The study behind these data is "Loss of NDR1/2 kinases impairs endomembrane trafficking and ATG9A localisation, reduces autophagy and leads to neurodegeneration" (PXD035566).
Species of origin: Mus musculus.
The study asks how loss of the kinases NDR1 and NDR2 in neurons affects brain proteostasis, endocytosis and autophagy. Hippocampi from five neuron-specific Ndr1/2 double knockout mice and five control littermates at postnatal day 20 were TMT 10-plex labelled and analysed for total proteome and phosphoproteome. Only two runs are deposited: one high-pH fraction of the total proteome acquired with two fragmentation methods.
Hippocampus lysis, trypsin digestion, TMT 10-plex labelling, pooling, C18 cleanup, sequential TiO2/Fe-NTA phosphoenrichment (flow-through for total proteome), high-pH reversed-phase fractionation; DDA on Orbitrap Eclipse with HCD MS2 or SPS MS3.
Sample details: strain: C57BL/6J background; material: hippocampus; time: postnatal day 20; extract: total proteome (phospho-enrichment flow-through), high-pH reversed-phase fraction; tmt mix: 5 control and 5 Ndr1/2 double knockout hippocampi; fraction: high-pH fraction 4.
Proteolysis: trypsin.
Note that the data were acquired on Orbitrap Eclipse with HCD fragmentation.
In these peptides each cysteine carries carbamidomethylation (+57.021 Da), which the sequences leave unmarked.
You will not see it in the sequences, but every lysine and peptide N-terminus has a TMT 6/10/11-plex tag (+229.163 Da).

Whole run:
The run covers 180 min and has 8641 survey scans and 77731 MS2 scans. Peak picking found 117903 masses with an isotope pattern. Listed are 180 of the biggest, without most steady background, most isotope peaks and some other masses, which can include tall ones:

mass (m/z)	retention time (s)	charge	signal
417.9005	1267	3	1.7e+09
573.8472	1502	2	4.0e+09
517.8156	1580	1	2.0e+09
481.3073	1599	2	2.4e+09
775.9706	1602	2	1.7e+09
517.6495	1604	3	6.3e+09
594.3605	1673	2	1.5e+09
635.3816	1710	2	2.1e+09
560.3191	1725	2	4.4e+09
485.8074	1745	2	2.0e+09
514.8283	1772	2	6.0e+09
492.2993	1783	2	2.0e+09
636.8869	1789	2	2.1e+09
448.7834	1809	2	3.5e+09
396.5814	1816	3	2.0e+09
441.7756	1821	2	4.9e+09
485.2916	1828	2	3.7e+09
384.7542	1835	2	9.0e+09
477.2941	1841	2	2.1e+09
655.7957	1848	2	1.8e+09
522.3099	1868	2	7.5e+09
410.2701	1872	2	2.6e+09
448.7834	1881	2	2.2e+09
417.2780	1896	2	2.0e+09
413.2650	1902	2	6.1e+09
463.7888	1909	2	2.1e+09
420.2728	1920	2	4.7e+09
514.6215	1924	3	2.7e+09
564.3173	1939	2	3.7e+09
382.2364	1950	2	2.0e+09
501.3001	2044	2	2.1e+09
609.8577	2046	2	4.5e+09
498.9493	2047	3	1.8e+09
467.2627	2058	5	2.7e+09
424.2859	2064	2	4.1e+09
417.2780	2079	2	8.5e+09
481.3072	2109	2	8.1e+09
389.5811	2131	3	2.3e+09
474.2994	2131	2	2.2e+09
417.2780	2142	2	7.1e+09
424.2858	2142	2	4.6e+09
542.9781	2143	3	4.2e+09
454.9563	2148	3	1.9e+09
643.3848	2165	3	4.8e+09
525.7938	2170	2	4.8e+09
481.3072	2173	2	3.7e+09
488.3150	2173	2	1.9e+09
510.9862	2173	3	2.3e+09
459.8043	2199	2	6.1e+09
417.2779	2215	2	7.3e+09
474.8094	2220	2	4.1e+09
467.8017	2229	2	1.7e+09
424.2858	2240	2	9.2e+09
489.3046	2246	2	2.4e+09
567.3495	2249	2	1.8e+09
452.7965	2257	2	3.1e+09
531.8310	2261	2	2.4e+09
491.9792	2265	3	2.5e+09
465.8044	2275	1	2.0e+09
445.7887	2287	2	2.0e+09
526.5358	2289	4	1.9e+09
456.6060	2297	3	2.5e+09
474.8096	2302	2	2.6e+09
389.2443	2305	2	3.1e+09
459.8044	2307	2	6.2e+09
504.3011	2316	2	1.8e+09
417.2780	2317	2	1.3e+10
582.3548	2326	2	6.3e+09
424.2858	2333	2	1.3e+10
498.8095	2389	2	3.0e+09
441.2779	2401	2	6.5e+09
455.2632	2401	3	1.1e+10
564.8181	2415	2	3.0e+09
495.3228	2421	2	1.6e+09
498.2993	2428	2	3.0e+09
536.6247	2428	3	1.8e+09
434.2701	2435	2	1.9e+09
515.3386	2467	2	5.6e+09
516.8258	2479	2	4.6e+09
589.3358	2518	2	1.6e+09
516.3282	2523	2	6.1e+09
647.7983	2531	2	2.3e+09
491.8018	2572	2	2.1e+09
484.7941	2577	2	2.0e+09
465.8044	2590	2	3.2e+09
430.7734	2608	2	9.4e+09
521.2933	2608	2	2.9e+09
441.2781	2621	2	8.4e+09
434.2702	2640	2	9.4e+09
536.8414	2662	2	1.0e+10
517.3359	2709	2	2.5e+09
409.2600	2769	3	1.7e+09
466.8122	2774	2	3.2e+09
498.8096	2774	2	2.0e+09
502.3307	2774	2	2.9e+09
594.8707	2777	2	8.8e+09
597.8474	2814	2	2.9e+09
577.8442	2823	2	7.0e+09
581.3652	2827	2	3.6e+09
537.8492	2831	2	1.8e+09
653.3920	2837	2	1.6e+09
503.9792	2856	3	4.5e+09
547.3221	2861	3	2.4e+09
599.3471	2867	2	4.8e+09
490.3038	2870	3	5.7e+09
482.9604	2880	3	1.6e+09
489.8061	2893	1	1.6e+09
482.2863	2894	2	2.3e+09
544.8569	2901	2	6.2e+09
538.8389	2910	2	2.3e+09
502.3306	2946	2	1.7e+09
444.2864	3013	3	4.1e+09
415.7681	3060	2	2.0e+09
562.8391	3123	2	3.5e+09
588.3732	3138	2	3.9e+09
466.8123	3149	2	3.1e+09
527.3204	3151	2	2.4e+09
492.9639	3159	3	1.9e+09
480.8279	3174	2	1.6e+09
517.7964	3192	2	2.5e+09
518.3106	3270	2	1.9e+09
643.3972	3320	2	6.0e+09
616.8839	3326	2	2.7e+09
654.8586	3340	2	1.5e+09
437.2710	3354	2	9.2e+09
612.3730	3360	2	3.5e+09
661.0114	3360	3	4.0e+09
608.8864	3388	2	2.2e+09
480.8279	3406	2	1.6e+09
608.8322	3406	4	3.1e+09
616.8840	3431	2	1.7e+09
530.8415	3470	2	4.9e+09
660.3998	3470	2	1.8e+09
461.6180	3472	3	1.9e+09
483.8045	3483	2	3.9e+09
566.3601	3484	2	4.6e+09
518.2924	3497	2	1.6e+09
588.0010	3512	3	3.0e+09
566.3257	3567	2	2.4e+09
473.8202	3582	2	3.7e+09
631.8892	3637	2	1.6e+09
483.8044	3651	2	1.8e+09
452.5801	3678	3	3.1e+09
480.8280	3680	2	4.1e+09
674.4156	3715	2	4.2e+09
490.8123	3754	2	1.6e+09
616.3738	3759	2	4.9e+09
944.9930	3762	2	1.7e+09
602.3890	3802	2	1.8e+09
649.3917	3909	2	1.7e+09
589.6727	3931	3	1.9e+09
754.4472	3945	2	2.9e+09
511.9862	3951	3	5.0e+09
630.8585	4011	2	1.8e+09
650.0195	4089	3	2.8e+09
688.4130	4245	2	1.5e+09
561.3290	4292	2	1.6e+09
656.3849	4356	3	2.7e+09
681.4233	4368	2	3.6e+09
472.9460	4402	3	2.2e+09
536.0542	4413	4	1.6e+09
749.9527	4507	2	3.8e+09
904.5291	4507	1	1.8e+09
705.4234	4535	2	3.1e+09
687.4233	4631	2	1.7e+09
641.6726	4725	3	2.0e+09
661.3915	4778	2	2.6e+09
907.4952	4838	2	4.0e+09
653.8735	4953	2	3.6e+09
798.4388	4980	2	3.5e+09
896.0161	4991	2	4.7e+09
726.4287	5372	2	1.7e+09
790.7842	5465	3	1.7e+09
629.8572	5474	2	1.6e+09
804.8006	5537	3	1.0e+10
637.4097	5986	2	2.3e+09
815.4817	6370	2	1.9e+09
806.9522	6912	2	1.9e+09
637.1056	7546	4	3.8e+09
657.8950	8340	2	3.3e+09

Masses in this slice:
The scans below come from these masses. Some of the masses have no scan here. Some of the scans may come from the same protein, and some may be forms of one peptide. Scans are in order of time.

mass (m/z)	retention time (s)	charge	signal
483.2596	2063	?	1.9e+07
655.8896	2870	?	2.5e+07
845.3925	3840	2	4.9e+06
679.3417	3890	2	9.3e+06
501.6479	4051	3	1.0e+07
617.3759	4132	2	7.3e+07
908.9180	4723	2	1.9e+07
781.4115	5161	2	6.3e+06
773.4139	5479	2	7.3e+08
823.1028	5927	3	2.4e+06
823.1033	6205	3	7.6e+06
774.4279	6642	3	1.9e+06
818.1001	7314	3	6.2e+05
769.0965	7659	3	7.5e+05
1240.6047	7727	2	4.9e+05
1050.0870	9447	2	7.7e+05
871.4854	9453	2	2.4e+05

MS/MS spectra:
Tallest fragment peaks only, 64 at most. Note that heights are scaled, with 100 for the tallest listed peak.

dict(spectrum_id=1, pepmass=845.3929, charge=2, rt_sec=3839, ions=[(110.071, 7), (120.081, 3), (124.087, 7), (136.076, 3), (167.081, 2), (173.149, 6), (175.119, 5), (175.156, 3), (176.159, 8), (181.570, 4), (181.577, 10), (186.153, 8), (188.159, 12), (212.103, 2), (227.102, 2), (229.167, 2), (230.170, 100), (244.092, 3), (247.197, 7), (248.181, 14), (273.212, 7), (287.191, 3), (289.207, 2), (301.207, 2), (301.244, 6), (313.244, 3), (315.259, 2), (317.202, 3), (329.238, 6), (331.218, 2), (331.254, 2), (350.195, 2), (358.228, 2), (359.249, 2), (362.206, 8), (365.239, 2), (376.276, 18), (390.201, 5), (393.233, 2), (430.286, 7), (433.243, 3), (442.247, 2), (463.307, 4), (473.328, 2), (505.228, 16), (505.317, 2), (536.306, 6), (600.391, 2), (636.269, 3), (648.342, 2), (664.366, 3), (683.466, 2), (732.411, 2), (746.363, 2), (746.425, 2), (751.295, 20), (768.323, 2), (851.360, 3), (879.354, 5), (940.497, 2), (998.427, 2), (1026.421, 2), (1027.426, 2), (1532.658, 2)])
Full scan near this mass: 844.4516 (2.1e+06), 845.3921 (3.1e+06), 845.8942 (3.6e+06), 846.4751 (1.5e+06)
Peptide call: CDMDQFQCK - very strong
Fragment matches: y1+ (376.276) | y2+ (536.306) | y3+ (664.366) | b1+ (390.201) | b2+ (505.228) | b3+ (636.269) | b4+ (751.295) | b5+ (879.354) | b6+ (1026.421) | y1-NH3+ (359.249) | a1+ (362.206) | a5+ (851.360) | a6+ (998.427) | imm(F) (120.081) | whole tag (230.170) | b6+ isotope (1027.426)

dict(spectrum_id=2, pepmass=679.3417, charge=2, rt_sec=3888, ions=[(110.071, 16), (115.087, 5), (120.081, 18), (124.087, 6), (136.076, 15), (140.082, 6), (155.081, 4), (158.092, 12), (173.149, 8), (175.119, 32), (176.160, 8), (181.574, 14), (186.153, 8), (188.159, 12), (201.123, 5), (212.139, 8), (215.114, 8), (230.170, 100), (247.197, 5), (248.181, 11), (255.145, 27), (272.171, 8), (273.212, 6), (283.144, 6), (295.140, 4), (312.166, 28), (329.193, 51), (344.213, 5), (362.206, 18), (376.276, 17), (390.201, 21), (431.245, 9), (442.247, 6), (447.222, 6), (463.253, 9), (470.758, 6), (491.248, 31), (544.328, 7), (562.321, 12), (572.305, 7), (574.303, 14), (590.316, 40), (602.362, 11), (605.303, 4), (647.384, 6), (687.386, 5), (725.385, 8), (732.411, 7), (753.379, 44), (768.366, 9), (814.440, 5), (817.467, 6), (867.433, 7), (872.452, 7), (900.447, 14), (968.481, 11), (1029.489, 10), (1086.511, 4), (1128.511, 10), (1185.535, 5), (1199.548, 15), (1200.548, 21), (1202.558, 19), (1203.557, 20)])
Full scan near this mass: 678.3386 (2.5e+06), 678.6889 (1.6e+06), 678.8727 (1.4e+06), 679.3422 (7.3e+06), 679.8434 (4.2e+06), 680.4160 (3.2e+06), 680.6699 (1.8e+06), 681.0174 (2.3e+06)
Peptide call: CTVYFEGPR - very strong
Fragment matches: y1+ (175.119) | y2+ (272.171) | y3+ (329.193) | y5+ (605.303) | y6+ (768.366) | y7+ (867.433) | y8+ (968.481) | b1+ (390.201) | b2+ (491.248) | b3+ (590.316) | b4+ (753.379) | b5+ (900.447) | b6+ (1029.489) | b7+ (1086.511) | y1-NH3+ (158.092) | y2-NH3+ (255.145) | y3-NH3+ (312.166) | b3-H2O+ (572.305) | a1+ (362.206) | a2+ (463.253) | a3+ (562.321) | a4+ (725.385) | a5+ (872.452) | internal-GP (155.081) | internal-TV (201.123) | imm(F) (120.081) | imm(Y) (136.076) | whole tag (230.170)

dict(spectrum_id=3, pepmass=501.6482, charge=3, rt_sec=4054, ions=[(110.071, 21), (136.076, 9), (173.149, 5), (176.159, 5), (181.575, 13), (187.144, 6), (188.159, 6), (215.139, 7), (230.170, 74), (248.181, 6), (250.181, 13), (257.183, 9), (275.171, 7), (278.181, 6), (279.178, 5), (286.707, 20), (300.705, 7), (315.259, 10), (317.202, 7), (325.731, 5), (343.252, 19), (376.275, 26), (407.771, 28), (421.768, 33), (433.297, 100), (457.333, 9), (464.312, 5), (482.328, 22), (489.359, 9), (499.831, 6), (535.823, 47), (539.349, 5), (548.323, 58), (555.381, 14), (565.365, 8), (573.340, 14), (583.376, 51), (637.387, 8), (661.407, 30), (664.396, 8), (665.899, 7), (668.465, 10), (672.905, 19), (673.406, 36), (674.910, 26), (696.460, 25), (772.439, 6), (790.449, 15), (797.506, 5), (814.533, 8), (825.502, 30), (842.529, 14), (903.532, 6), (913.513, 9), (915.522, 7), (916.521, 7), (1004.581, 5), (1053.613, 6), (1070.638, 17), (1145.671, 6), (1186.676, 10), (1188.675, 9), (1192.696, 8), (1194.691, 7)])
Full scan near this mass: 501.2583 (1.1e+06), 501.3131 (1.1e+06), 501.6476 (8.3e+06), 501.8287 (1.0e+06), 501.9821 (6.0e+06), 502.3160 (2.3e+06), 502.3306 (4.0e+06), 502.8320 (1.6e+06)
Peptide call: IRTIELDGK - very strong
Fragment matches: y1+ (376.275) | y2+ (433.297) | y3+ (548.323) | y4+ (661.407) | y5+ (790.449) | y6+ (903.532) | y7+ (1004.581) | b1+ (343.252) | b2++ (250.181) | b3++ (300.705) | b5+ (842.529) | b5++ (421.768) | b7+ (1070.638) | b7++ (535.823) | y5-H2O+ (772.439) | b2-NH3+ (482.328) | b3-NH3+ (583.376) | b4-NH3+ (696.460) | b5-NH3+ (825.502) | b7-NH3+ (1053.613) | a1+ (315.259) | a5+ (814.533) | internal-TI-CO (187.144) | internal-TI (215.139) | whole tag (230.170)

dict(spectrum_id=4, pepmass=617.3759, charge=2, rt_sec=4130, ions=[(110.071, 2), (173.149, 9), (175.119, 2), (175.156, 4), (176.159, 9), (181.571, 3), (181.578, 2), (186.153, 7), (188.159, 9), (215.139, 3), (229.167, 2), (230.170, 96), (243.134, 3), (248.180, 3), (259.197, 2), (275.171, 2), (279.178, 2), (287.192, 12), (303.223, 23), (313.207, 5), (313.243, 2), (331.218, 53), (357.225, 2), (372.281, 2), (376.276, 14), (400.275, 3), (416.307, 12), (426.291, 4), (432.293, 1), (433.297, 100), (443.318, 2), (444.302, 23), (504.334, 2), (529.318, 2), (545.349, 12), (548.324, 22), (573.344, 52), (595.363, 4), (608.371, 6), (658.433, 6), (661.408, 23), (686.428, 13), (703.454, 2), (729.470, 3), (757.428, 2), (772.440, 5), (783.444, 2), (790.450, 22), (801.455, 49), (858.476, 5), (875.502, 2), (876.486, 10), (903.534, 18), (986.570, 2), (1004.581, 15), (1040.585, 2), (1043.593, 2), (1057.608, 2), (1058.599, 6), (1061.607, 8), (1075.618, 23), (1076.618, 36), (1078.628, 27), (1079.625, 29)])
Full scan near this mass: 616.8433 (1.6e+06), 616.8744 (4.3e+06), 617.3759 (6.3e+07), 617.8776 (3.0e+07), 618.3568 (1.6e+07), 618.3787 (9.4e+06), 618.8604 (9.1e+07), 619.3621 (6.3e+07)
Relative to scan 3, this peptide measures about 269.19 Da lighter. Recurring here: that scan's y1+, y2+, y3+, y4+, y5+ and y6+. Shifted by that mass: scan 3's b5+ to 573.344 (b3+ here), b7+ to 801.455 (b5+ here).
Peptide call: TIELDGK - moderate / TLEIDGK - very weak
Leucine and isoleucine cannot be told apart here.
Fragment matches, assuming the first: y1+ (376.276) | y2+ (433.297) | y3+ (548.324) | y4+ (661.408) | y5+ (790.450) | y6+ (903.534) | b1+ (331.218) | b2+ (444.302) | b3+ (573.344) | b4+ (686.428) | b5+ (801.455) | b6+ (858.476) | y5-H2O+ (772.440) | b2-H2O+ (426.291) | b5-H2O+ (783.444) | a1+ (303.223) | a2+ (416.307) | a3+ (545.349) | a4+ (658.433) | precursor-H2O++ (608.371) | internal-IE-CO (215.139) | internal-IE (243.134) | whole tag (230.170)

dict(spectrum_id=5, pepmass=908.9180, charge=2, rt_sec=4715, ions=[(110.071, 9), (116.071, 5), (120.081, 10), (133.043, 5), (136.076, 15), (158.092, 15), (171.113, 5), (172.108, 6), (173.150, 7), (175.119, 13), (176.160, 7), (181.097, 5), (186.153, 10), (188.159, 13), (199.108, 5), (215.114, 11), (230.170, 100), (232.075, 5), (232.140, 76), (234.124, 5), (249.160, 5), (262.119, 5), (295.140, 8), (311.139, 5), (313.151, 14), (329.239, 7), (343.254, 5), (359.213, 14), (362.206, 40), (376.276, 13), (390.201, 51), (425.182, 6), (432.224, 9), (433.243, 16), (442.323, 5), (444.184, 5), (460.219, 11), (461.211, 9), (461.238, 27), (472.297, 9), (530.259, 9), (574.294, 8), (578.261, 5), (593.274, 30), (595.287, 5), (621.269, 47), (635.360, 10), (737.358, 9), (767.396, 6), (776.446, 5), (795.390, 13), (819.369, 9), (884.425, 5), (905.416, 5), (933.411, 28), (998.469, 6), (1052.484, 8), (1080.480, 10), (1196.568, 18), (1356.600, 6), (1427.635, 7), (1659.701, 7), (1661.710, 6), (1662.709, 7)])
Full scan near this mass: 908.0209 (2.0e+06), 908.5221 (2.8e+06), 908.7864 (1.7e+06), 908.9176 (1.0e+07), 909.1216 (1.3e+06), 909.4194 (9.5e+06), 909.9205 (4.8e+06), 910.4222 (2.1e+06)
Peptide call: CACPTNFYLGGDGR - very strong
Fragment matches: y1+ (175.119) | y2+ (232.140) | y5+ (461.211) | y6+ (574.294) | y7+ (737.358) | y8+ (884.425) | y9+ (998.469) | y11+ (1196.568) | y12+ (1356.600) | y13+ (1427.635) | b1+ (390.201) | b2+ (461.238) | b3+ (621.269) | b5+ (819.369) | b6+ (933.411) | b7+ (1080.480) | y1-NH3+ (158.092) | y2-NH3+ (215.114) | y5-NH3+ (444.184) | a1+ (362.206) | a2+ (433.243) | a3+ (593.274) | a6+ (905.416) | a7+ (1052.484) | internal-LG (171.113) | internal-PT-H2O (181.097) | internal-PT (199.108) | internal-AC (232.075) | internal-NF-CO (234.124) | internal-NF (262.119) | internal-PTN-H2O (295.140) | internal-FY (311.139) | internal-PTN (313.151) | internal-NFY (425.182) | internal-PTNF (460.219) | imm(F) (120.081) | imm(C(cam)) (133.043) | imm(Y) (136.076) | whole tag (230.170)

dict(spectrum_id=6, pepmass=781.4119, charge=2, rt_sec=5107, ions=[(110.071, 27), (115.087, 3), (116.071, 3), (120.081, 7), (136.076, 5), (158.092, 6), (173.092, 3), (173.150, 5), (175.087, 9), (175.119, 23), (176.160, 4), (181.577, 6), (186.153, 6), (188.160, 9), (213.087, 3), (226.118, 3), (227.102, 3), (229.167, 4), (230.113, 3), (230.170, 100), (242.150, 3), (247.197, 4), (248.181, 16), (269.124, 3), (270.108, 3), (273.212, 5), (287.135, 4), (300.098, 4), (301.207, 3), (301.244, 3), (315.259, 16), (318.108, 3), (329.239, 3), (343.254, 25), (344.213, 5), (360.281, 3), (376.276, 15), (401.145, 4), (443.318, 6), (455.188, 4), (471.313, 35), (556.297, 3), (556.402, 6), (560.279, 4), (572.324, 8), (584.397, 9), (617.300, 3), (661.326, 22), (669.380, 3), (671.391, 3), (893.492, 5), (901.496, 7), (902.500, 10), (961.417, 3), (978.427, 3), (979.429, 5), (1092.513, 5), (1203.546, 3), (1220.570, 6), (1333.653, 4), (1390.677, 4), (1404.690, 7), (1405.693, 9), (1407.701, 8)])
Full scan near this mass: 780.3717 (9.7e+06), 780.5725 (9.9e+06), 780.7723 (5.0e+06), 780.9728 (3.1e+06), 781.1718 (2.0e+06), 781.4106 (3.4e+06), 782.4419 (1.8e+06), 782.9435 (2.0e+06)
Peptide call: LQIW(+15.99)DTAGQER - weak / LQLW(+15.99)DTAGQER - very weak
Leucine and isoleucine cannot be told apart here.
Fragment matches, assuming the first: y1+ (175.119) | y5+ (560.279) | y6+ (661.326) | y8+ (978.427) | b1+ (343.254) | b2+ (471.313) | b3+ (584.397) | b5+ (901.496) | y1-NH3+ (158.092) | y2-NH3+ (287.135) | a1+ (315.259) | a2+ (443.318) | a3+ (556.402) | internal-TAG (230.113) | whole tag (230.170)

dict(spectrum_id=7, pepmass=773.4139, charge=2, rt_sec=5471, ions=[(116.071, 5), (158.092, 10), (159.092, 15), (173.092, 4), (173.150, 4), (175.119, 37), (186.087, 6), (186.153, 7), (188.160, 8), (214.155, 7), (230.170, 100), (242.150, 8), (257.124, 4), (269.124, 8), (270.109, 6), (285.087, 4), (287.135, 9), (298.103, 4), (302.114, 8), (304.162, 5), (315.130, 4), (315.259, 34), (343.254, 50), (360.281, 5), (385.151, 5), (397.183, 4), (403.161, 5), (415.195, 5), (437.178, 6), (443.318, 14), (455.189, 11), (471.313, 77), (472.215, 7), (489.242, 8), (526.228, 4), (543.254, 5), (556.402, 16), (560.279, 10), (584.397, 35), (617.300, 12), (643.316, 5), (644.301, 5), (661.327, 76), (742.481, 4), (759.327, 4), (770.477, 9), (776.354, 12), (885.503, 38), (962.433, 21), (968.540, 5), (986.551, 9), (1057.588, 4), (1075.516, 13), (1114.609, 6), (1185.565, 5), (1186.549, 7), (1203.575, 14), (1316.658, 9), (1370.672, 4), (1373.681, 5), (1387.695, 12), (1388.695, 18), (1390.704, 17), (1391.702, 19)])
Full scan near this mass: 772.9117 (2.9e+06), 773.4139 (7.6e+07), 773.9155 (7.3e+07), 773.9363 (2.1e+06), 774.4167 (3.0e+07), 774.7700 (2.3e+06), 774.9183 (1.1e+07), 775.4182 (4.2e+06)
Peptide call: LQIWDTAGQER - weak / LQLWDTAGQER - very weak / IQIWDTAGQER - very weak / IQLWDTAGQER - very weak
Leucine and isoleucine cannot be told apart here.
Fragment matches, assuming the first: y1+ (175.119) | y2+ (304.162) | y4+ (489.242) | y5+ (560.279) | y6+ (661.327) | y7+ (776.354) | y8+ (962.433) | y9+ (1075.516) | y10+ (1203.575) | b1+ (343.254) | b2+ (471.313) | b3+ (584.397) | b4+ (770.477) | b5+ (885.503) | b6+ (986.551) | b7+ (1057.588) | b8+ (1114.609) | y1-NH3+ (158.092) | y2-NH3+ (287.135) | y3-NH3+ (415.195) | y4-NH3+ (472.215) | y5-NH3+ (543.254) | y6-H2O+ (643.316) | y6-NH3+ (644.301) | y7-NH3+ (759.327) | y10-H2O+ (1185.565) | y10-NH3+ (1186.549) | b6-H2O+ (968.540) | a1+ (315.259) | a2+ (443.318) | a3+ (556.402) | a4+ (742.481) | internal-TA (173.092) | internal-GQ (186.087) | internal-QI-CO (214.155) | internal-QI (242.150) | internal-AGQ (257.124) | internal-WD (302.114) | internal-GQE (315.130) | internal-WDT-H2O (385.151) | internal-WDT (403.161) | imm(W) (159.092) | whole tag (230.170)

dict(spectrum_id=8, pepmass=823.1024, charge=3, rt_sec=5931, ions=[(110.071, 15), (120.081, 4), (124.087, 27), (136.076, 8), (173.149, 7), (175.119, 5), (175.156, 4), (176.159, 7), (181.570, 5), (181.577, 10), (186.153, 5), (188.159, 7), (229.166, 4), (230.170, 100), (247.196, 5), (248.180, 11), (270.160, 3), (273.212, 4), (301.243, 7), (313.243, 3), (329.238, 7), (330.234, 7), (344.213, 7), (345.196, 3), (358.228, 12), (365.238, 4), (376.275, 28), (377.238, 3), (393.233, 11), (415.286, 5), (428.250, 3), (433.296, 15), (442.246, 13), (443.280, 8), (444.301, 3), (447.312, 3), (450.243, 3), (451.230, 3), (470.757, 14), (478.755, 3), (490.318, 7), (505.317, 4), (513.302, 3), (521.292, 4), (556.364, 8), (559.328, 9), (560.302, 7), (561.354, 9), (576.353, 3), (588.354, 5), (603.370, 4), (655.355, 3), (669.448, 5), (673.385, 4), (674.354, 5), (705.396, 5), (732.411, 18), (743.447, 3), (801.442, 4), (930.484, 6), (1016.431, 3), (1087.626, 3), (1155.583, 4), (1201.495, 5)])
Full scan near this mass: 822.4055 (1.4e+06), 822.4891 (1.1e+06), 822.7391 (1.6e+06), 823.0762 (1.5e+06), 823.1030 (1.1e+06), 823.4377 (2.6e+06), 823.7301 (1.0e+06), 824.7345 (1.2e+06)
Peptide call: QW(+15.99)LQEIDRYASENVNK - strong
Fragment matches: y1+ (376.275) | y2+ (490.318) | y9++ (655.355) | b1+ (358.228) | b2+ (560.302) | b3+ (673.385) | b4+ (801.442) | b5+ (930.484) | a1+ (330.234) | imm(Y) (136.076) | whole tag (230.170)

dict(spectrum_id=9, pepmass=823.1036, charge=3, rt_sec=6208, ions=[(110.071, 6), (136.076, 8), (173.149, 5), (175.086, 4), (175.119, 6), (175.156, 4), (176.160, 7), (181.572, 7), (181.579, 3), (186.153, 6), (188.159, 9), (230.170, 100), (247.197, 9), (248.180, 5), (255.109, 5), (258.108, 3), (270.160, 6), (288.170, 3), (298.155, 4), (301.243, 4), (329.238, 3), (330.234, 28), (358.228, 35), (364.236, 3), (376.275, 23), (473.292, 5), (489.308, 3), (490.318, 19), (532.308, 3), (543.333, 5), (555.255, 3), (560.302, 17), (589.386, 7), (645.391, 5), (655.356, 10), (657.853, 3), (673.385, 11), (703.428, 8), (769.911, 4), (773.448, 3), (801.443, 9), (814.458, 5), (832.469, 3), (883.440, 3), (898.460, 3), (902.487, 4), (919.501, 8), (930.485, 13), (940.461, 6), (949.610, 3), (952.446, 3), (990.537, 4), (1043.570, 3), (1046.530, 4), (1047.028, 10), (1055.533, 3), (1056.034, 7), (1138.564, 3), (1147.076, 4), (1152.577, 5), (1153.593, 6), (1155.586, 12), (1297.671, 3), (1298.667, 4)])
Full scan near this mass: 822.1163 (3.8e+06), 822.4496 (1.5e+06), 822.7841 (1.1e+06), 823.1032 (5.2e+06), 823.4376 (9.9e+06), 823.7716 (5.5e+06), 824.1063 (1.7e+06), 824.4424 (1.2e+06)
Same precursor as scan 8, but 5 min later. Shared peaks include that scan's b1+, b2+, b3+, b4+, b5+, y1+, y2+ and y9++.
Peptide call: QW(+15.99)LQEIDRYASENVNK - strong
Fragment matches: y1+ (376.275) | y2+ (490.318) | y3+ (589.386) | y4+ (703.428) | y5+ (832.469) | y6+ (919.501) | y7+ (990.537) | y8+ (1153.593) | y9++ (655.356) | y15++ (1055.533) | b1+ (358.228) | b2+ (560.302) | b3+ (673.385) | b4+ (801.443) | b5+ (930.485) | b6+ (1043.570) | b8++ (657.853) | y2-NH3+ (473.292) | y5-H2O+ (814.458) | y15-NH3++ (1047.028) | b8-NH3+ (1297.671) | a1+ (330.234) | a2+ (532.308) | a3+ (645.391) | a4+ (773.448) | a5+ (902.487) | internal-QE (258.108) | imm(Y) (136.076) | whole tag (230.170) | y15++ isotope (1056.034) | b8-NH3+ isotope (1298.667)

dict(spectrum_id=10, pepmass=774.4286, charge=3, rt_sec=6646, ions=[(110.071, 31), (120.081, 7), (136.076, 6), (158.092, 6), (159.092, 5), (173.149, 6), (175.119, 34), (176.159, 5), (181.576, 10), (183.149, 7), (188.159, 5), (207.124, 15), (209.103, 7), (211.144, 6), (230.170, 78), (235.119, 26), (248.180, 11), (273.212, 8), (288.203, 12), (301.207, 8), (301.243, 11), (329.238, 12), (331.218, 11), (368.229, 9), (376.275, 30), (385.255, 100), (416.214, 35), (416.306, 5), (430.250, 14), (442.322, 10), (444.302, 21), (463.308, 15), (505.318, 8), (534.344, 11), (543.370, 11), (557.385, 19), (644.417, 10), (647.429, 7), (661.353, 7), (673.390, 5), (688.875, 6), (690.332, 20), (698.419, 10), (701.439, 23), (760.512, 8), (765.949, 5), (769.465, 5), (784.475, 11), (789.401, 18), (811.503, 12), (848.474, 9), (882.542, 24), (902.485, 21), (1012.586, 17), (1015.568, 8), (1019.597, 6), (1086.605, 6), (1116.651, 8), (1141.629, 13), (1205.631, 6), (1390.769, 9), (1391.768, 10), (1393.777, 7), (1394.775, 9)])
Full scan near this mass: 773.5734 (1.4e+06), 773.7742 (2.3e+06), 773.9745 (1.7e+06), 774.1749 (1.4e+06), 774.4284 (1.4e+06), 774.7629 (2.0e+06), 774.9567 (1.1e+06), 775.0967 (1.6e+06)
Peptide call: TLISGM(+15.99)IDEPHAIVVDPLR - very strong
Fragment matches: y1+ (175.119) | y2+ (288.203) | y3+ (385.255) | y6+ (698.419) | y7+ (811.503) | y8+ (882.542) | y9+ (1019.597) | y10+ (1116.651) | b1+ (331.218) | b2+ (444.302) | b3+ (557.385) | b4+ (644.417) | b5+ (701.439) | b6+ (848.474) | b9+ (1205.631) | y1-NH3+ (158.092) | y3-NH3+ (368.229) | b6-CH4SO+ (784.475) | b8-CH4SO+ (1012.586) | b9-CH4SO+ (1141.629) | a2+ (416.306) | internal-PL-CO (183.149) | internal-PH-CO (207.124) | internal-HA (209.103) | internal-PL (211.144) | internal-PH (235.119) | imm(H) (110.071) | whole tag (230.170)

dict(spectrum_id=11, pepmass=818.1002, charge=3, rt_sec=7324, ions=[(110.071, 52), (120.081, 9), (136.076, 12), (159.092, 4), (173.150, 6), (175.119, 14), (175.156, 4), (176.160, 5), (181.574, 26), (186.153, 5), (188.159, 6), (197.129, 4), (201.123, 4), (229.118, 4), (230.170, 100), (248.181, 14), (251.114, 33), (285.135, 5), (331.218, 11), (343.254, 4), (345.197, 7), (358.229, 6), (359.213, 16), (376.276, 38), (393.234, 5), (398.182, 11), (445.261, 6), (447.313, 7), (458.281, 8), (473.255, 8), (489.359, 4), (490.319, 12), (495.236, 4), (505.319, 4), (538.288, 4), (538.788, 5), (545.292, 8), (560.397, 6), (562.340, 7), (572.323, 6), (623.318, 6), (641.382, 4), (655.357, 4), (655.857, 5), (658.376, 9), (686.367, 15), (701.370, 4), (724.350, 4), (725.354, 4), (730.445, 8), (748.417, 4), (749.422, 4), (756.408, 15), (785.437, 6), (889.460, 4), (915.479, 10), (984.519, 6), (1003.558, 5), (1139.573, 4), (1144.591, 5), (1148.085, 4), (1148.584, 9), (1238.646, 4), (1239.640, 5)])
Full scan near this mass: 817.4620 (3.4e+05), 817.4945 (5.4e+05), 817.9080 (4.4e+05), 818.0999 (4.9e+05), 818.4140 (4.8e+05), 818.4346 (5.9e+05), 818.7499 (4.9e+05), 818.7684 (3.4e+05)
Relative to scan 8, this peptide measures about 15.01 Da lighter. Shared peaks include that scan's y1+, y2+ and y9++. Moved by the same mass: scan 8's b2+ to 545.292, b3+ to 658.376, b5+ to 915.479.
Peptide call: Q(+0.98)WLQEIDRYASENVNK - moderate
Fragment matches: y1+ (376.276) | y2+ (490.319) | y9++ (655.357) | b1+ (359.213) | b2+ (545.292) | b3+ (658.376) | b5+ (915.479) | a1+ (331.218) | imm(Y) (136.076) | imm(W) (159.092) | whole tag (230.170) | y9++ isotope (655.857)

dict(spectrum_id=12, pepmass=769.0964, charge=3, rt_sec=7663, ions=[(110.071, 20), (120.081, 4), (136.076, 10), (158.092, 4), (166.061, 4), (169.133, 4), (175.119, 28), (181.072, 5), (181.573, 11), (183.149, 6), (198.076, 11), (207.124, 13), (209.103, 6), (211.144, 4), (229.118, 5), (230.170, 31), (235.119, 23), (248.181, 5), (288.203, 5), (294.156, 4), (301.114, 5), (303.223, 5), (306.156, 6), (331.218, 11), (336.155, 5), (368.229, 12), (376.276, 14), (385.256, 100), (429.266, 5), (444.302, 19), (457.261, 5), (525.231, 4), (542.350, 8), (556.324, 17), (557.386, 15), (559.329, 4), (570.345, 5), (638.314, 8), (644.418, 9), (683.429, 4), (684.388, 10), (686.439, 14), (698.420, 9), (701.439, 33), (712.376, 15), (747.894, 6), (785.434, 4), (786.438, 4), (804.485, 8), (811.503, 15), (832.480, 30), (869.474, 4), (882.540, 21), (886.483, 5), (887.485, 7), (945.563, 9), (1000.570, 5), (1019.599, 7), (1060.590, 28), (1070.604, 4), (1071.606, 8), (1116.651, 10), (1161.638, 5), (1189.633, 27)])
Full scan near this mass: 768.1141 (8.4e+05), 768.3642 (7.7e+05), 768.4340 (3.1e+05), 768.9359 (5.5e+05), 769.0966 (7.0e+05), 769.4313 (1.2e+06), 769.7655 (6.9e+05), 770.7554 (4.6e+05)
Relative to scan 10, the neutral mass is about 16.00 Da lighter. The peaks in common include scan 10's y1+, y2+, y3+, y6+, y7+, y8+, y9+ and y10+. Moved by the same mass: that scan's b6+ to 832.480, b9+ to 1189.633.
Peptide call: TLISGMIDEPHAIVVDPLR - very strong
Fragment matches: y1+ (175.119) | y2+ (288.203) | y3+ (385.256) | y6+ (698.420) | y7+ (811.503) | y8+ (882.540) | y9+ (1019.599) | y10+ (1116.651) | b1+ (331.218) | b2+ (444.302) | b3+ (557.386) | b4+ (644.418) | b5+ (701.439) | b6+ (832.480) | b7+ (945.563) | b8+ (1060.590) | b9+ (1189.633) | b11++ (712.376) | b12++ (747.894) | y1-NH3+ (158.092) | y3-NH3+ (368.229) | b5-H2O+ (683.429) | a1+ (303.223) | a6+ (804.485) | a9+ (1161.638) | internal-PL-CO (183.149) | internal-PH-CO (207.124) | internal-HA (209.103) | internal-PL (211.144) | internal-ID (229.118) | internal-PH (235.119) | internal-PHA (306.156) | imm(H) (110.071) | whole tag (230.170)

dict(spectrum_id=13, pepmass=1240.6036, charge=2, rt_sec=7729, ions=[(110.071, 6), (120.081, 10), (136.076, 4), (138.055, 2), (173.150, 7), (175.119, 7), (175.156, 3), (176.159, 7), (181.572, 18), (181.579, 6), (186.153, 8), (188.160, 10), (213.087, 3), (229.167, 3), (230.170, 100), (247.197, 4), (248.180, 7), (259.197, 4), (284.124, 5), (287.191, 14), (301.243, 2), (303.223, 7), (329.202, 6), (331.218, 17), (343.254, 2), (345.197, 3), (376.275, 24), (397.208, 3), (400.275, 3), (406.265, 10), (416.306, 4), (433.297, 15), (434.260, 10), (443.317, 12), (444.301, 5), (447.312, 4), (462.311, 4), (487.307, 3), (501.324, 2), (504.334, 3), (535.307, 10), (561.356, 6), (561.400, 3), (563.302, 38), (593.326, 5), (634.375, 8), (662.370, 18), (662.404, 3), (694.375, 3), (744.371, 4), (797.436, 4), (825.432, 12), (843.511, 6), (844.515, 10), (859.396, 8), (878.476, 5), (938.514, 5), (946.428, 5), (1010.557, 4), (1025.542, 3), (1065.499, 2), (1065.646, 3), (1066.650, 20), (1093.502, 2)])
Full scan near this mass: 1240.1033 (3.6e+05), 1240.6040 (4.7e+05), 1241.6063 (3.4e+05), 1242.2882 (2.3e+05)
Peptide call: GFEVYLAEMSADNQTCGK picked at isotope +2 - strong / GFEVYLAEMSADN(+0.98)QTCGK picked at isotope +1 - very weak
The extra dalton could be deamidation or an isotope peak.
Fragment matches, assuming the first: y1+ (376.275) | y2+ (433.297) | y3+ (593.326) | y4+ (694.375) | b1+ (287.191) | b2+ (434.260) | b3+ (563.302) | b4+ (662.370) | b5+ (825.432) | b6+ (938.514) | a1+ (259.197) | a2+ (406.265) | a3+ (535.307) | a4+ (634.375) | a5+ (797.436) | imm(F) (120.081) | imm(Y) (136.076) | whole tag (230.170)

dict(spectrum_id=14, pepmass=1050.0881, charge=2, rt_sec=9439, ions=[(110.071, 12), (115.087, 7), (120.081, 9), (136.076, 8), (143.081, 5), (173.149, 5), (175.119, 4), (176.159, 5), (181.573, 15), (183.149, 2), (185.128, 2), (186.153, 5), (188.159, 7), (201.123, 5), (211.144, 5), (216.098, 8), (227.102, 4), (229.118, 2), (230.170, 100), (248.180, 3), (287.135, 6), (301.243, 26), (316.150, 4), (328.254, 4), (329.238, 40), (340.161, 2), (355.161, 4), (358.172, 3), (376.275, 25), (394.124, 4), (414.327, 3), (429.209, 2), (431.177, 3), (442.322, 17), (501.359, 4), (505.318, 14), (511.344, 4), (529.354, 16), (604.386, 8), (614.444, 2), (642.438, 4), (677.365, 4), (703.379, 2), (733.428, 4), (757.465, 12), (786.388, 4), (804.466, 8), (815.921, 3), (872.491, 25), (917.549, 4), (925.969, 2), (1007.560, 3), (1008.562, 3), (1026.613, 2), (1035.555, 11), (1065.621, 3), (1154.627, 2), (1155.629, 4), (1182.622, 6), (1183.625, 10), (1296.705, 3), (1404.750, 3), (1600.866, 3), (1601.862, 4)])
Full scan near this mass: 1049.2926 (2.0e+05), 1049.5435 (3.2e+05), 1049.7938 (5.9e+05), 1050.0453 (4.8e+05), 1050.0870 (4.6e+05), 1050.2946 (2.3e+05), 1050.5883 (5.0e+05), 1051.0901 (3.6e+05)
Peptide call: VLSLDDYFIAEVEK - very strong
Fragment matches: y1+ (376.275) | y2+ (505.318) | y3+ (604.386) | y4+ (733.428) | y5+ (804.466) | y6+ (917.549) | b1+ (329.238) | b2+ (442.322) | b3+ (529.354) | b4+ (642.438) | b5+ (757.465) | b6+ (872.491) | b7+ (1035.555) | b8+ (1182.622) | b3-H2O+ (511.344) | a1+ (301.243) | a2+ (414.327) | a3+ (501.359) | a4+ (614.444) | a7+ (1007.560) | a8+ (1154.627) | internal-IA (185.128) | internal-LS (201.123) | internal-LD (229.118) | internal-SLD (316.150) | internal-DDY (394.124) | internal-SLDD (431.177) | imm(F) (120.081) | imm(Y) (136.076) | whole tag (230.170) | a7+ isotope (1008.562)

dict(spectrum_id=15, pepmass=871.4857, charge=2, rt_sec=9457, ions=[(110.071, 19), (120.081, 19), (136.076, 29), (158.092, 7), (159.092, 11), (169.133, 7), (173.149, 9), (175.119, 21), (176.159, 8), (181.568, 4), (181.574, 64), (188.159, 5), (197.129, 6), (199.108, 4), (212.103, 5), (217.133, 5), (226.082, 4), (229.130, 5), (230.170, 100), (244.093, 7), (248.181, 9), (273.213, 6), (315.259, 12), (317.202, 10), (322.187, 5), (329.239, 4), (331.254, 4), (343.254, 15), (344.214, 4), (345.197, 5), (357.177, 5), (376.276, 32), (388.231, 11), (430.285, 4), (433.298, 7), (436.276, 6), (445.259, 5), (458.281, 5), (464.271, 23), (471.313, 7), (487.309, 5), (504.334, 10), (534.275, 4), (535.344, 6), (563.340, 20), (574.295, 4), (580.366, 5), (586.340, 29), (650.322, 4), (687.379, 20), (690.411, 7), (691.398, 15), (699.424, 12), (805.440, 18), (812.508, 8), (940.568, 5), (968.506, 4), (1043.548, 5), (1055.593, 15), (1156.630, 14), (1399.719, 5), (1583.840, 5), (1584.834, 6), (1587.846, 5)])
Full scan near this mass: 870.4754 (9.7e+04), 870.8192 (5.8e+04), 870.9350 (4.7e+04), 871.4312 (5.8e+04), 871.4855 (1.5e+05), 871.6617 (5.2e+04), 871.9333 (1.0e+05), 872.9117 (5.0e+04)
Peptide call: LQDLLQDLGEAAAR - very strong
Fragment matches: y1+ (175.119) | y4+ (388.231) | y6+ (574.295) | y7+ (687.379) | y10+ (1043.548) | y11+ (1156.630) | y13+ (1399.719) | b1+ (343.254) | b2+ (471.313) | b3+ (586.340) | b4+ (699.424) | b5+ (812.508) | b6+ (940.568) | b7+ (1055.593) | y1-NH3+ (158.092) | y2-NH3+ (229.130) | a1+ (315.259) | internal-QDL (357.177) | whole tag (230.170)

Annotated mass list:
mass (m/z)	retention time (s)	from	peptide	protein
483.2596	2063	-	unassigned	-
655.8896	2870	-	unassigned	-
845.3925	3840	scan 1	CDMDQFQCK	Lrp1
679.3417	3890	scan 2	CTVYFEGPR	Lrp1
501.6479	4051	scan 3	IRTIELDGK	Rab1a (or a close relative)
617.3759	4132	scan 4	TIELDGK (I or L uncertain)	Rab1a (or a close relative)
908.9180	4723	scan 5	CACPTNFYLGGDGR	Lrp1
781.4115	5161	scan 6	LQIW(+15.99)DTAGQER (uncertain)	Rab1a (or a close relative), if the peptide is right
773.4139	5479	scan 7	LQIWDTAGQER (I or L uncertain)	Rab1a (or a close relative)
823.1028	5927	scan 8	QW(+15.99)LQEIDRYASENVNK	Rab1a (or a close relative)
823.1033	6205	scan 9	QW(+15.99)LQEIDRYASENVNK	Rab1a (or a close relative)
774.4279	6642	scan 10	TLISGM(+15.99)IDEPHAIVVDPLR	Lrp1
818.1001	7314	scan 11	Q(+0.98)WLQEIDRYASENVNK (uncertain)	Rab1a (or a close relative), if the peptide is right
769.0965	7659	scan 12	TLISGMIDEPHAIVVDPLR	Lrp1
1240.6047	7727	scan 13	GFEVYLAEMSADNQTCGK picked at isotope +2	Ylpm1
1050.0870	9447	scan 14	VLSLDDYFIAEVEK	Ylpm1
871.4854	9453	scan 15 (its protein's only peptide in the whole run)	LQDLLQDLGEAAAR	Hexd (rests on one peptide)

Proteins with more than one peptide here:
- Scans 1, 2, 5, 10 and 12: 4 peptides of Prolow-density lipoprotein receptor-related protein 1 (Lrp1, Q91ZX7). These scans cover residues 3316-3329, 3614-3622, 3995-4013 and 4331-4339 of its 4545 residues.
- Scans 3, 4, 7, 8 and 9: 4 peptides of Ras-related protein Rab-1A (Rab1a, P62821). These scans cover residues 50-58, 62-72 and 104-119 of its 205 residues. Each could also come from a close relative. Scans 6 and 11 may belong here too.
- Scans 13 and 14: 2 peptides of YLP motif-containing protein 1 (Ylpm1, D3YWX2). These scans cover residues 1861-1874 and 1945-1962 of its 2139 residues.